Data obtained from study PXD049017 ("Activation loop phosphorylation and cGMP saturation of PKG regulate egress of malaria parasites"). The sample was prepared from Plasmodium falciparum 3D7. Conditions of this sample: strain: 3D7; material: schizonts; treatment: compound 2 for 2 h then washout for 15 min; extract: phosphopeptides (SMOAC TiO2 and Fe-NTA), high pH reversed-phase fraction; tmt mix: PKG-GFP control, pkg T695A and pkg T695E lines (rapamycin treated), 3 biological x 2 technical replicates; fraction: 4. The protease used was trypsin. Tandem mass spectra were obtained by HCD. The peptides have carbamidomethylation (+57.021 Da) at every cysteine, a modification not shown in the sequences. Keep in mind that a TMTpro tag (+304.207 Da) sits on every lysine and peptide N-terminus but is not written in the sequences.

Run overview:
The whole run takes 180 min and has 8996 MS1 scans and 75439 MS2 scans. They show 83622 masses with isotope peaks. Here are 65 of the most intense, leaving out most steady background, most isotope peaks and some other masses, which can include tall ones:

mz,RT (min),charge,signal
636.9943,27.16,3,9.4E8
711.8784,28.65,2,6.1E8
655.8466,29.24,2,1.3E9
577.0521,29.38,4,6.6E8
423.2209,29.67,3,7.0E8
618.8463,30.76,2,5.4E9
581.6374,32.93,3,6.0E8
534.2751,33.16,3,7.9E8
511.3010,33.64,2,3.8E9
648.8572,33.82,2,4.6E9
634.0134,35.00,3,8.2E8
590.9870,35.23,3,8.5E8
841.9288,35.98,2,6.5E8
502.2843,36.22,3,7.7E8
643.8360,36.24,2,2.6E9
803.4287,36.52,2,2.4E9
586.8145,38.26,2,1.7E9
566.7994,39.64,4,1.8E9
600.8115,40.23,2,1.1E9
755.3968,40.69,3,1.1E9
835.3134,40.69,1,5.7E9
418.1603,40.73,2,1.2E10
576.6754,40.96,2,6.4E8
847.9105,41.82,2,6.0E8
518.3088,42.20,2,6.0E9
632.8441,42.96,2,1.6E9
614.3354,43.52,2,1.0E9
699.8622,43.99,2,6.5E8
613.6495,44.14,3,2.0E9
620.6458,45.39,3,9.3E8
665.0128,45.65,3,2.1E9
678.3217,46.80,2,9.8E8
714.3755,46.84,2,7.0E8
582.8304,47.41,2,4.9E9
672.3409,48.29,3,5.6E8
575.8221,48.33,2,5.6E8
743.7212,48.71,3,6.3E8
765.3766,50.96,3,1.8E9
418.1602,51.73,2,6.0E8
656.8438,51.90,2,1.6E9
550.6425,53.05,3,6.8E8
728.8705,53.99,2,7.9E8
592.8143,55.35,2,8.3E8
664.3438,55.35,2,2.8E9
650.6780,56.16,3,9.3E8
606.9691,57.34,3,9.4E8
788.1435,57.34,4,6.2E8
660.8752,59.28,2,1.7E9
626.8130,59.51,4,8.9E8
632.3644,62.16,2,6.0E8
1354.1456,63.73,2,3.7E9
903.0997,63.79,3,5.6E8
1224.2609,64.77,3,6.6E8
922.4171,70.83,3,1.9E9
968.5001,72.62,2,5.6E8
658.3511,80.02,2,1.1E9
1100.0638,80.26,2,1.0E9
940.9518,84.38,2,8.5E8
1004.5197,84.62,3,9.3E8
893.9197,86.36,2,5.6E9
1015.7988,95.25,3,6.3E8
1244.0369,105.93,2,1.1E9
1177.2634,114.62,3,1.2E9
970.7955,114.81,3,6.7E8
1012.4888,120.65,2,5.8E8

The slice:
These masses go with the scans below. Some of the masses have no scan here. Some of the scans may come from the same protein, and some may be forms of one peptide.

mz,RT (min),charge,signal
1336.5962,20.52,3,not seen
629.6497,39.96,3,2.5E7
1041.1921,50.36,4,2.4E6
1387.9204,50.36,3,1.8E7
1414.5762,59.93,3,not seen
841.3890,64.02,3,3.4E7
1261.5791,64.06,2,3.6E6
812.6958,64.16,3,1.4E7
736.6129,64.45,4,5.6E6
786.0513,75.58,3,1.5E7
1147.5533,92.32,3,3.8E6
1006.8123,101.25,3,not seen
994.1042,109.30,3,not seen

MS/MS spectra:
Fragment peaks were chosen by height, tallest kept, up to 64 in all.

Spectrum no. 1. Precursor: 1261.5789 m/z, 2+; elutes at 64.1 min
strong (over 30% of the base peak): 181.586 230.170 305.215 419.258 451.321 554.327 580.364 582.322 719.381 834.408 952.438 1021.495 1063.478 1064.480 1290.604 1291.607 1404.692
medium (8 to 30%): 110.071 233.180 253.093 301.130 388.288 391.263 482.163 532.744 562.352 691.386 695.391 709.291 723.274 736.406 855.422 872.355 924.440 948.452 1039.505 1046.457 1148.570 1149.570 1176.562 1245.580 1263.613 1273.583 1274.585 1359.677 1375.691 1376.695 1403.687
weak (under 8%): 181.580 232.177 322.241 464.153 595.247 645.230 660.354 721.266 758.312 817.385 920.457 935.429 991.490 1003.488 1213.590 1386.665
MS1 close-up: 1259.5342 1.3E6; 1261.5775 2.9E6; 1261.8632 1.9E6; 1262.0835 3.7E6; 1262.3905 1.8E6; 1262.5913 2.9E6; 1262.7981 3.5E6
Candidates:
- NYHDNDINIPS(ph)CDEK - confident, 99%
From: Phosphatidylinositol 4-kinase, putative (PF3D7_0419900, B9ZSJ6)
Ions assigned: y1 +K = 451.321, y2 +E = 580.364, y3 +D = 695.391, y4 +C = 855.422, b1 +N = 419.258, b2 +Y = 582.322, b3 +H = 719.381, b4 +D = 834.408, b5 +N = 948.452, b6 +D = 1063.478, b7 +I = 1176.562, b8 +N = 1290.604, b9 +I = 1403.687, y2-18 = 562.352, y5-98 = 924.440, y6-98 = 1021.495, b4-17 = 817.385, b6-17 = 1046.457, b8-17 = 1273.583, b9-17 = 1386.665, a1 = 391.263, a2 = 554.327, a3 = 691.386, a5 = 920.457, a7 = 1148.570, a9 = 1375.691, HD internal = 253.093, YH internal = 301.130, HDND internal = 482.163, immonium H = 110.071, whole tag = 305.215, b6 isotope = 1064.480, a7 isotope = 1149.570, b8-17 isotope = 1274.585, b8 isotope = 1291.607, a9 isotope = 1376.695

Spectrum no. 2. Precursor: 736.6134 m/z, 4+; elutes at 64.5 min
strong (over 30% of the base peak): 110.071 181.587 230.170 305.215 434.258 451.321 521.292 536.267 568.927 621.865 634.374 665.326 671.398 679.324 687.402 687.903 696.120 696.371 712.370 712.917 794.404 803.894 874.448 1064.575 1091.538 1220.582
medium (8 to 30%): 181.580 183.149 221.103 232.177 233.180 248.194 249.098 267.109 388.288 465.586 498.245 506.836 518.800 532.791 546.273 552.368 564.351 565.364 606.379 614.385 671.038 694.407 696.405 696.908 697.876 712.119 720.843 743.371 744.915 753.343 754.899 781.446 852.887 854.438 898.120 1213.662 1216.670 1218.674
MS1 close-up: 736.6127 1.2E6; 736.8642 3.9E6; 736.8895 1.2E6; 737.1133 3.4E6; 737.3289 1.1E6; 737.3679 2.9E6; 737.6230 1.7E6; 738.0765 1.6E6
Candidates:
- ESICLS(ph)DEHM(ox)VDDEKK - confident, 99%
From: Phosphatidylinositol 4-kinase, putative (PF3D7_0419900, B9ZSJ6)
Ions assigned: y1 +K = 451.321, y3^2 +EK = 506.836, y4^2 +D = 564.351, y5^2 +D = 621.865, y6^2 +V = 671.398, y7^2 +M(ox) = 744.915, b1 +E = 434.258, b2 +S = 521.292, b3 +I = 634.374, b4 +C = 794.404, y7-64^2 = 712.917, b7-98 = 1091.538, b8-98 = 1220.582, b9-98^2 = 679.324, a3 = 606.379, prec-98^4 = 712.119, immonium H = 110.071, whole tag = 305.215, prec-98^4 isotope = 712.370

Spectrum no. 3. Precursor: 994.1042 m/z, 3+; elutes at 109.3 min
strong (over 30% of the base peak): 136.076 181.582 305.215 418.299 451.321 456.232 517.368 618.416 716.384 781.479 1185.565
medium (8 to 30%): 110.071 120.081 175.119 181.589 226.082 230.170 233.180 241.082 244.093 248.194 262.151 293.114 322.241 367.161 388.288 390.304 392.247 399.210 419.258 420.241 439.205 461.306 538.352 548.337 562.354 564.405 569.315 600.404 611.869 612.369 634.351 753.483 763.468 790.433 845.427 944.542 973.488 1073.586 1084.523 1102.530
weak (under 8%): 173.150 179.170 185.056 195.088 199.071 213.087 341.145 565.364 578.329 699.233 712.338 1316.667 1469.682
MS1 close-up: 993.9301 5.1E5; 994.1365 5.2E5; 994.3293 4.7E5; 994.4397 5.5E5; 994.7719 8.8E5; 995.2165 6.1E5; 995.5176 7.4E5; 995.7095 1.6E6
Candidates:
- IVTYYENEDS(ph)VT(ph)EQEFIGHSR - confident, 99%
From: Phosphatidylinositol 4-kinase, putative (PF3D7_0419900, B9ZSJ6)
Ions assigned: y1 +R = 175.119, y2 +S = 262.151, y3 +H = 399.210, y4 +G = 456.232, y5 +I = 569.315, y6 +F = 716.384, y7 +E = 845.427, y8 +Q = 973.488, y9 +E = 1102.530, b1 +I = 418.299, b2 +V = 517.368, b3 +T = 618.416, b4 +Y = 781.479, b5 +Y = 944.542, b6 +E = 1073.586, b8 +NE = 1316.667, y4-17 = 439.205, y9-18 = 1084.523, y10-98 = 1185.565, b3-18 = 600.404, b4-18 = 763.468, a1 = 390.304, a4 = 753.483, GH internal = 195.088, EN-18 internal = 226.082, EN internal = 244.093, YE internal = 293.114, immonium H = 110.071, immonium F = 120.081, immonium Y = 136.076, whole tag = 305.215

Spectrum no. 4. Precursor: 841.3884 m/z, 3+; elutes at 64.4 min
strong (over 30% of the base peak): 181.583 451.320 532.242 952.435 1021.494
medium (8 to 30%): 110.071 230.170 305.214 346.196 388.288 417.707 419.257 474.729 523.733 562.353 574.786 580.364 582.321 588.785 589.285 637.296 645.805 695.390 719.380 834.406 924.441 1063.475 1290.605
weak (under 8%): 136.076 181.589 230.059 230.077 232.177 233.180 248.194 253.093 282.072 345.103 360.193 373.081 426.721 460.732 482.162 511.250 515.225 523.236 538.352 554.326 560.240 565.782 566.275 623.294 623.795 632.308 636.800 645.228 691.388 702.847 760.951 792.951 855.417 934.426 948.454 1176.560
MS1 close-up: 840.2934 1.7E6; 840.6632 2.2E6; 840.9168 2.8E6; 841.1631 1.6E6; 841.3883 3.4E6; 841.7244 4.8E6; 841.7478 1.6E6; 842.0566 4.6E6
The same neutral mass as scan 1, at another charge and at about the same time. Shared peaks include scan 1's b5, b6, b7, b8, y1, y2, y3 and y4.
Candidates:
- NYHDNDINIPS(ph)CDEK - confident, 99%
From: Phosphatidylinositol 4-kinase, putative (PF3D7_0419900, B9ZSJ6)
Ions assigned: y1 +K = 451.320, y2 +E = 580.364, y3 +D = 695.390, y4 +C = 855.417, y6^2 +PS(ph) = 560.240, b1 +N = 419.257, b2 +Y = 582.321, b3 +H = 719.380, b3^2 = 360.193, b4 +D = 834.406, b4^2 = 417.707, b5 +N = 948.454, b5^2 = 474.729, b6 +D = 1063.475, b6^2 = 532.242, b7 +I = 1176.560, b7^2 = 588.785, b8 +N = 1290.605, b8^2 = 645.805, y2-18 = 562.353, y5-98 = 924.441, y6-98 = 1021.494, y6-98^2 = 511.250, b6-18^2 = 523.236, b6-17^2 = 523.733, b8-18^2 = 636.800, b8-17^2 = 637.296, a2 = 554.326, a3 = 691.388, DN internal = 230.077, HD internal = 253.093, DND internal = 345.103, HDND internal = 482.162, immonium H = 110.071, immonium Y = 136.076, whole tag = 305.214, b7^2 isotope = 589.285

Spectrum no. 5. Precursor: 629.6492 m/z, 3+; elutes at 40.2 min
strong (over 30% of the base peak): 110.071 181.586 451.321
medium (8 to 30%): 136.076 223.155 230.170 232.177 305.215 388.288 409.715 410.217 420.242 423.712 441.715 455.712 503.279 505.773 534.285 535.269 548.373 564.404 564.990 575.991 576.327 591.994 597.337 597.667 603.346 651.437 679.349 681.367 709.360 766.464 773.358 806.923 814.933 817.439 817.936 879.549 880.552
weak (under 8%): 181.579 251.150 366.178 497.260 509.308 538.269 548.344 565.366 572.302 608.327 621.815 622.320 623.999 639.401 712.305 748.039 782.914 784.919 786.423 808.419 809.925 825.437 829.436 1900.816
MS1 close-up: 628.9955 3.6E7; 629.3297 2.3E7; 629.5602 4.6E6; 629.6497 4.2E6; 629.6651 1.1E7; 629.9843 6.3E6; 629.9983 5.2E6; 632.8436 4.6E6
Candidates:
- M(ox)DS(ph)HHIDSIK - confident, 98%
From: Phosphatidylinositol 4-kinase, putative (PF3D7_0419900, B9ZSJ6)
Ions assigned: y1 +K = 451.321, y2 +I = 564.404, y3 +S = 651.437, y4 +D = 766.464, y5 +I = 879.549, b2-64 = 503.279, b4-98 = 773.358, b5-98^2 = 455.712, HID internal = 366.178, immonium H = 110.071, whole tag = 305.215

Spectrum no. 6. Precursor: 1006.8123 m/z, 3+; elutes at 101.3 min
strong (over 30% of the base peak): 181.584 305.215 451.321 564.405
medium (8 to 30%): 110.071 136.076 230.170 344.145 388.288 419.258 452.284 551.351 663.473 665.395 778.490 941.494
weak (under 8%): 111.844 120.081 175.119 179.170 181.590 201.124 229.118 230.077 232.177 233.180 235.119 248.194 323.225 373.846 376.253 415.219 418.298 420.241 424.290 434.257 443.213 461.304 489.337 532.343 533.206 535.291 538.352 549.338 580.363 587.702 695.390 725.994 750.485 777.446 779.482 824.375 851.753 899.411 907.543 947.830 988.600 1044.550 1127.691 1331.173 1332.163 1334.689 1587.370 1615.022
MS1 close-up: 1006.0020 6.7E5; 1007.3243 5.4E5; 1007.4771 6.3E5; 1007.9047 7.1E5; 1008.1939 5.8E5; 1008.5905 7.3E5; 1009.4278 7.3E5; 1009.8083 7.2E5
Candidates:
- FVNIYS(ph)S(ph)NEEDEKDEK - possible, 40%
- FVNIY(ph)S(ph)SNEEDEKDEK - unlikely, 30%
- FVNIY(ph)SS(ph)NEEDEKDEK - unlikely, 25%
From: Phosphatidylinositol 4-kinase, putative (PF3D7_0419900, B9ZSJ6)
Ions assigned (top candidate): y1 +K = 451.321, y2 +E = 580.363, y3 +D = 695.390, y4 +K = 1127.691, b1 +F = 452.284, b2 +V = 551.351, b3 +N = 665.395, a1 = 424.290, immonium F = 120.081, immonium Y = 136.076, whole tag = 305.215

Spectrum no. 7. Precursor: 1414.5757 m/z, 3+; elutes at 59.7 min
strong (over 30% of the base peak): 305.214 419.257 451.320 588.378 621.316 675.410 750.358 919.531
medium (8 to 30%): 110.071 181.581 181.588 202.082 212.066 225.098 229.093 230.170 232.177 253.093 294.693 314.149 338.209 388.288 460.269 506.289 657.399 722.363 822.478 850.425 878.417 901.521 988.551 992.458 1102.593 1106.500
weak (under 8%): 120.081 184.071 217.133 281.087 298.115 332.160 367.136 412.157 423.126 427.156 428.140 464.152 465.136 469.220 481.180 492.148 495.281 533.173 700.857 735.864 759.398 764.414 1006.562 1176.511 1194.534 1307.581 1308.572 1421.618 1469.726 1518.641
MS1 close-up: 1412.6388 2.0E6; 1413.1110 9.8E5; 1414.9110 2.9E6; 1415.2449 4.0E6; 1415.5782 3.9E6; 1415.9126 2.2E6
Candidates:
- NSDEQNNSNNNNNNSSSSNFCS(ph)NNNS(ph)PFSHK - unlikely, 30%
- NSDEQNNSNNNNNNS(ph)SSSNFCSNNNS(ph)PFSHK - unlikely, 15%
- NSDEQNNSNNNNNNSSSS(ph)NFCSNNNS(ph)PFSHK - unlikely, 15%
- NSDEQNNSNNNNNNSS(ph)SSNFCSNNNS(ph)PFSHK - unlikely, 15%
- something unlisted - unlikely, 25%
From: DNA-(apurinic or apyrimidinic site) endonuclease (APE1, O97240), if the peptide is right
Ions assigned (top candidate): y1 +K = 451.320, y2 +H = 588.378, y2^2 = 294.693, y3 +S = 675.410, y3^2 = 338.209, y4 +F = 822.478, y5 +P = 919.531, y5^2 = 460.269, b1 +N = 419.257, b2 +S = 506.289, b3 +D = 621.316, b4 +E = 750.358, b5 +Q = 878.417, b6 +N = 992.458, b7 +N = 1106.500, b9 +SN = 1307.581, b10 +N = 1421.618, y3-18 = 657.399, y5-18 = 901.521, y6-98 = 988.551, y7-98 = 1102.593, b8-17 = 1176.511, b11-17 = 1518.641, a4 = 722.363, a5 = 850.425, NS-18 internal = 184.071, NS internal = 202.082, SH internal = 225.098, NN internal = 229.093, PFS-18 internal = 314.149, PFS internal = 332.160, PFSH internal = 469.220, immonium H = 110.071, immonium F = 120.081, whole tag = 305.214

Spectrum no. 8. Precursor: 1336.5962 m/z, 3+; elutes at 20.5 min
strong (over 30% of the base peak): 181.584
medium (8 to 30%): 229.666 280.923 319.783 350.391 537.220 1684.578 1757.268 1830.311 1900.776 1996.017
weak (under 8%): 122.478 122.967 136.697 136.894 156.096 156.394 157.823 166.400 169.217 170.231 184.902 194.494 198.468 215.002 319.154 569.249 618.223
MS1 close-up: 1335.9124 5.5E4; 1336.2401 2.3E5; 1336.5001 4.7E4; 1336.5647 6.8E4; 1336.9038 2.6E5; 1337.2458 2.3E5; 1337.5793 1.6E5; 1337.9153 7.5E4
Candidates: no confident match

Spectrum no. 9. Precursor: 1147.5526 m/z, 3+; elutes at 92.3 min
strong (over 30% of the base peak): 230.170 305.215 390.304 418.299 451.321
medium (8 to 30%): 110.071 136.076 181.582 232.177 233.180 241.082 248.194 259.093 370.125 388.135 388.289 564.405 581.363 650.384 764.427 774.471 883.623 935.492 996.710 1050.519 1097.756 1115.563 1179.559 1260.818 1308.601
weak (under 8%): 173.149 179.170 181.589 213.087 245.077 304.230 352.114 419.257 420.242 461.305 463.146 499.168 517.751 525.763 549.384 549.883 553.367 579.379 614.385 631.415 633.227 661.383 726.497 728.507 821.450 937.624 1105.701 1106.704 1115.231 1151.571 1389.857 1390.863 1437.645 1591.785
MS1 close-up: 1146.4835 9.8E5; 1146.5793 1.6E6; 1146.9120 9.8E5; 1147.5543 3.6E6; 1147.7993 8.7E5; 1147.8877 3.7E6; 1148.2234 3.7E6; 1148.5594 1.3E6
Candidates:
- IYS(ph)NGNDEEEEEEEEYTLKK - confident, 99%
From: Phosphatidylinositol 4-kinase, putative (PF3D7_0419900, B9ZSJ6)
Ions assigned: y1 +K = 451.321, y2 +K = 883.623, y3 +L = 996.710, y4 +T = 1097.756, y4^2 = 549.384, y5 +Y = 1260.818, y6 +E = 1389.857, b1 +I = 418.299, b2 +Y = 581.363, b3-98 = 650.384, b4-98 = 764.427, b5-98 = 821.450, b6-98 = 935.492, b7-98 = 1050.519, b8-98 = 1179.559, b9-98 = 1308.601, b10-98 = 1437.645, a1 = 390.304, a2 = 553.367, EE-18 internal = 241.082, DE internal = 245.077, EE internal = 259.093, EEE-18 internal = 370.125, EEE internal = 388.135, immonium Y = 136.076, whole tag = 305.215, y4^2 isotope = 549.883, y6 isotope = 1390.863

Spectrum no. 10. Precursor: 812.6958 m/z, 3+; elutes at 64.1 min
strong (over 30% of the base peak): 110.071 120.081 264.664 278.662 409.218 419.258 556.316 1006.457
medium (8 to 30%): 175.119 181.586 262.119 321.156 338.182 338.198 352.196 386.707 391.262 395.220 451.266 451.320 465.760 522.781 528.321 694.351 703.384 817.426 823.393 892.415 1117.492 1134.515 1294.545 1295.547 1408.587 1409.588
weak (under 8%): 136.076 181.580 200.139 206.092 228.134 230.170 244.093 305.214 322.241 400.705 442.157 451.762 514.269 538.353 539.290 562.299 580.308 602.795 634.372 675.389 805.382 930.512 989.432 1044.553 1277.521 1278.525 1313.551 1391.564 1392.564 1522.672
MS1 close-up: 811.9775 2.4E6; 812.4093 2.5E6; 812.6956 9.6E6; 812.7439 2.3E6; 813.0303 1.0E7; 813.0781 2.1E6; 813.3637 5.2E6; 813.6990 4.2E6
Candidates:
- NHFNLNCQNS(ph)ENEIYR - confident, 99%
From: Phosphatidylinositol 4-kinase, putative (PF3D7_0419900, B9ZSJ6)
Ions assigned: y1 +R = 175.119, y2 +Y = 338.182, y3 +I = 451.266, y4 +E = 580.308, y5 +N = 694.351, y6 +E = 823.393, b1 +N = 419.258, b2 +H = 556.316, b2^2 = 278.662, b3 +F = 703.384, b3^2 = 352.196, b4 +N = 817.426, b4^2 = 409.218, b5 +L = 930.512, b5^2 = 465.760, b6 +N = 1044.553, b6^2 = 522.781, b7^2 +C = 602.795, y2-17 = 321.156, y4-18 = 562.299, y6-18 = 805.382, y7-98 = 892.415, y8-98 = 1006.457, y9-98 = 1134.515, y10-98 = 1294.545, y11-98 = 1408.587, b2-17 = 539.290, b4-17^2 = 400.705, b6-17^2 = 514.269, a1 = 391.262, a2 = 528.321, a3 = 675.389, NL-28 internal = 200.139, NL internal = 228.134, EN internal = 244.093, FN internal = 262.119, immonium H = 110.071, immonium F = 120.081, immonium Y = 136.076, whole tag = 305.214, y10-98 isotope = 1295.547

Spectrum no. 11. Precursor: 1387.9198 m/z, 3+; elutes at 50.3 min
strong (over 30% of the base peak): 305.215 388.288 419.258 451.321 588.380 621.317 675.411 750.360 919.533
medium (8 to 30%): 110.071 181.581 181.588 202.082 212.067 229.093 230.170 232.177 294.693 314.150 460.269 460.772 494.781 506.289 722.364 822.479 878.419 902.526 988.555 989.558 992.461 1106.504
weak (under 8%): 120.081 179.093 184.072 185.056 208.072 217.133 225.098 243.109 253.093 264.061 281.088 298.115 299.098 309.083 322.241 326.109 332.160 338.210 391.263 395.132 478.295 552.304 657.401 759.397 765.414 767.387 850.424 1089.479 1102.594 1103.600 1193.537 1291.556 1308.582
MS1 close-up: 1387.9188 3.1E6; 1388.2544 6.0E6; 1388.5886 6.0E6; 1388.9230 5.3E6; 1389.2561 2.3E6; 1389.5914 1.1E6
Candidates:
- NSDEQNNSNNNNNNSSSSNFCSNNNS(ph)PFSHK - confident, 98%
From: DNA-(apurinic or apyrimidinic site) endonuclease (APE1, O97240)
Ions assigned: y1 +K = 451.321, y2 +H = 588.380, y2^2 = 294.693, y3 +S = 675.411, y3^2 = 338.210, y4 +F = 822.479, y5 +P = 919.533, y5^2 = 460.269, b1 +N = 419.258, b2 +S = 506.289, b3 +D = 621.317, b4 +E = 750.360, b5 +Q = 878.419, b6 +N = 992.461, b7 +N = 1106.504, b8 +S = 1193.537, y3-18 = 657.401, y6-98 = 988.555, y6-98^2 = 494.781, y7-98 = 1102.594, b7-17 = 1089.479, a1 = 391.263, a2 = 478.295, a4 = 722.364, a5 = 850.424, NS-18 internal = 184.072, NS internal = 202.082, SH internal = 225.098, NN internal = 229.093, QN internal = 243.109, PFS-18 internal = 314.150, PFS internal = 332.160, immonium H = 110.071, immonium F = 120.081, whole tag = 305.215, y5^2 isotope = 460.772, y6-98 isotope = 989.558, y7-98 isotope = 1103.600

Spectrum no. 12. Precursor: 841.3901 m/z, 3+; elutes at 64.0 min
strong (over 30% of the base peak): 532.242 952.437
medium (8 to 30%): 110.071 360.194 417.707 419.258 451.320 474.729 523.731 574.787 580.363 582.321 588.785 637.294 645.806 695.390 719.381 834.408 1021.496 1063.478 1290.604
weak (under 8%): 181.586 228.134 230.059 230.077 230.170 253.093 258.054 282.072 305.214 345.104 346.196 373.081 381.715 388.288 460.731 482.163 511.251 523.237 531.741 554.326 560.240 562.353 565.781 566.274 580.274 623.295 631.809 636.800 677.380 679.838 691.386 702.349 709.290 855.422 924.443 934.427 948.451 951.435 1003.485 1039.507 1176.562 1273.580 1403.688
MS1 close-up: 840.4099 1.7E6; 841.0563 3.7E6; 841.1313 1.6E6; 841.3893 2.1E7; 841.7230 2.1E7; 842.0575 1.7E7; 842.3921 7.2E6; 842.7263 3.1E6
The same precursor as scan 4 and at about the same time. Recurring here: that scan's b7^2, b8, b8^2, y1, y2, y3, y4 and y6^2.
Candidates:
- NYHDNDINIPS(ph)CDEK - confident, 99%
From: Phosphatidylinositol 4-kinase, putative (PF3D7_0419900, B9ZSJ6)
Ions assigned: y1 +K = 451.320, y2 +E = 580.363, y3 +D = 695.390, y4 +C = 855.422, y6^2 +PS(ph) = 560.240, b1 +N = 419.258, b2 +Y = 582.321, b3 +H = 719.381, b3^2 = 360.194, b4 +D = 834.408, b4^2 = 417.707, b5 +N = 948.451, b5^2 = 474.729, b6 +D = 1063.478, b6^2 = 532.242, b7 +I = 1176.562, b7^2 = 588.785, b8 +N = 1290.604, b8^2 = 645.806, b9 +I = 1403.688, b9^2 = 702.349, y2-18 = 562.353, y3-18 = 677.380, y5-98 = 924.443, y6-98 = 1021.496, y6-98^2 = 511.251, b6-18^2 = 523.237, b6-17^2 = 523.731, b7-17^2 = 580.274, b8-17 = 1273.580, b8-18^2 = 636.800, b8-17^2 = 637.294, a2 = 554.326, a3 = 691.386, IN internal = 228.134, DN internal = 230.077, HD internal = 253.093, DND internal = 345.104, HDND internal = 482.163, immonium H = 110.071, whole tag = 305.214

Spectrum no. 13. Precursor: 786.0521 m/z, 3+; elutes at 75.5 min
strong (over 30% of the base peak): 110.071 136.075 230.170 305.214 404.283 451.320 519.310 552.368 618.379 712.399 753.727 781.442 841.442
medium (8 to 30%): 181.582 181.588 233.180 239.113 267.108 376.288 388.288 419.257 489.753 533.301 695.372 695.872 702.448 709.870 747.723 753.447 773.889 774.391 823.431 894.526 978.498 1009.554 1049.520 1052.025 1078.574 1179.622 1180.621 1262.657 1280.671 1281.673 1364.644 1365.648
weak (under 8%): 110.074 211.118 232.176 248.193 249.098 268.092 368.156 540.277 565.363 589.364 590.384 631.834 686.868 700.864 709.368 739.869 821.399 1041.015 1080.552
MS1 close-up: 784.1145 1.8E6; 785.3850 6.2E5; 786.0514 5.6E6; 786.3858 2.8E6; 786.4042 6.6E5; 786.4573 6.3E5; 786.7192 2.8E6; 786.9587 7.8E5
Candidates:
- VDVYLDS(ph)TTHECTK - probable, 85%
- VDVYLDST(ph)THECTK - unlikely, 10%
From: Phosphatidylinositol 4-kinase, putative (PF3D7_0419900, B9ZSJ6)
Ions assigned (top candidate): y1 +K = 451.320, y2 +T = 552.368, y3 +C = 712.399, y4 +E = 841.442, y5 +H = 978.498, y5^2 = 489.753, y6^2 +T = 540.277, b1 +V = 404.283, b2 +D = 519.310, b3 +V = 618.379, b4 +Y = 781.442, b5 +L = 894.526, b6 +D = 1009.554, y3-17 = 695.372, y4-18 = 823.431, y9-98 = 1364.644, b7-98 = 1078.574, b8-98 = 1179.622, b9-98 = 1280.671, b10-98^2 = 709.368, b11-98^2 = 773.889, a1 = 376.288, a3 = 590.384, a4 = 753.447, TH-28 internal = 211.118, TH internal = 239.113, HE-18 internal = 249.098, HE internal = 267.108, THE internal = 368.156, immonium H = 110.071, immonium Y = 136.075, whole tag = 305.214, b10-98^2 isotope = 709.870, b11-98^2 isotope = 774.391, b8-98 isotope = 1180.621, b9-98 isotope = 1281.673, y9-98 isotope = 1365.648

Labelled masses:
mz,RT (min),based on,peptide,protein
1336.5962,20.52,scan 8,unknown,-
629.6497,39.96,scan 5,M(ox)DS(ph)HHIDSIK,"Phosphatidylinositol 4-kinase, putative (B9ZSJ6)"
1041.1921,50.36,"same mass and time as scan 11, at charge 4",NSDEQNNSNNNNNNSSSSNFCSNNNS(ph)PFSHK,APE1
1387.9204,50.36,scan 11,NSDEQNNSNNNNNNSSSSNFCSNNNS(ph)PFSHK,APE1
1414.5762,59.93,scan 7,NSDEQNNSNNNNNNSSSSNFCS(ph)NNNS(ph)PFSHK (only a guess),"APE1, if the peptide is right"
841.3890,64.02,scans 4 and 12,NYHDNDINIPS(ph)CDEK,"Phosphatidylinositol 4-kinase, putative (B9ZSJ6)"
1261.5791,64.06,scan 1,NYHDNDINIPS(ph)CDEK,"Phosphatidylinositol 4-kinase, putative (B9ZSJ6)"
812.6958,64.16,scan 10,NHFNLNCQNS(ph)ENEIYR,"Phosphatidylinositol 4-kinase, putative (B9ZSJ6)"
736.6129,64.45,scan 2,ESICLS(ph)DEHM(ox)VDDEKK,"Phosphatidylinositol 4-kinase, putative (B9ZSJ6)"
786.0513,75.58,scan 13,VDVYLDS(ph)TTHECTK (site uncertain),"Phosphatidylinositol 4-kinase, putative (B9ZSJ6)"
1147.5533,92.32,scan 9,IYS(ph)NGNDEEEEEEEEYTLKK,"Phosphatidylinositol 4-kinase, putative (B9ZSJ6)"
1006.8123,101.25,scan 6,FVNIYS(ph)S(ph)NEEDEKDEK (site uncertain),"Phosphatidylinositol 4-kinase, putative (B9ZSJ6)"
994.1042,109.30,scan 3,IVTYYENEDS(ph)VT(ph)EQEFIGHSR,"Phosphatidylinositol 4-kinase, putative (B9ZSJ6)"

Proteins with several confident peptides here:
- Scans 1, 2, 3, 4, 5, 6, 9, 10, 12 and 13: 8 peptides of Phosphatidylinositol 4-kinase, putative (PF3D7_0419900, B9ZSJ6). These scans cover residues 2074-2089, 2714-2729, 3222-3231, 3260-3293, 3569-3583, 4657-4672 and 4786-4806 of its 5035 residues.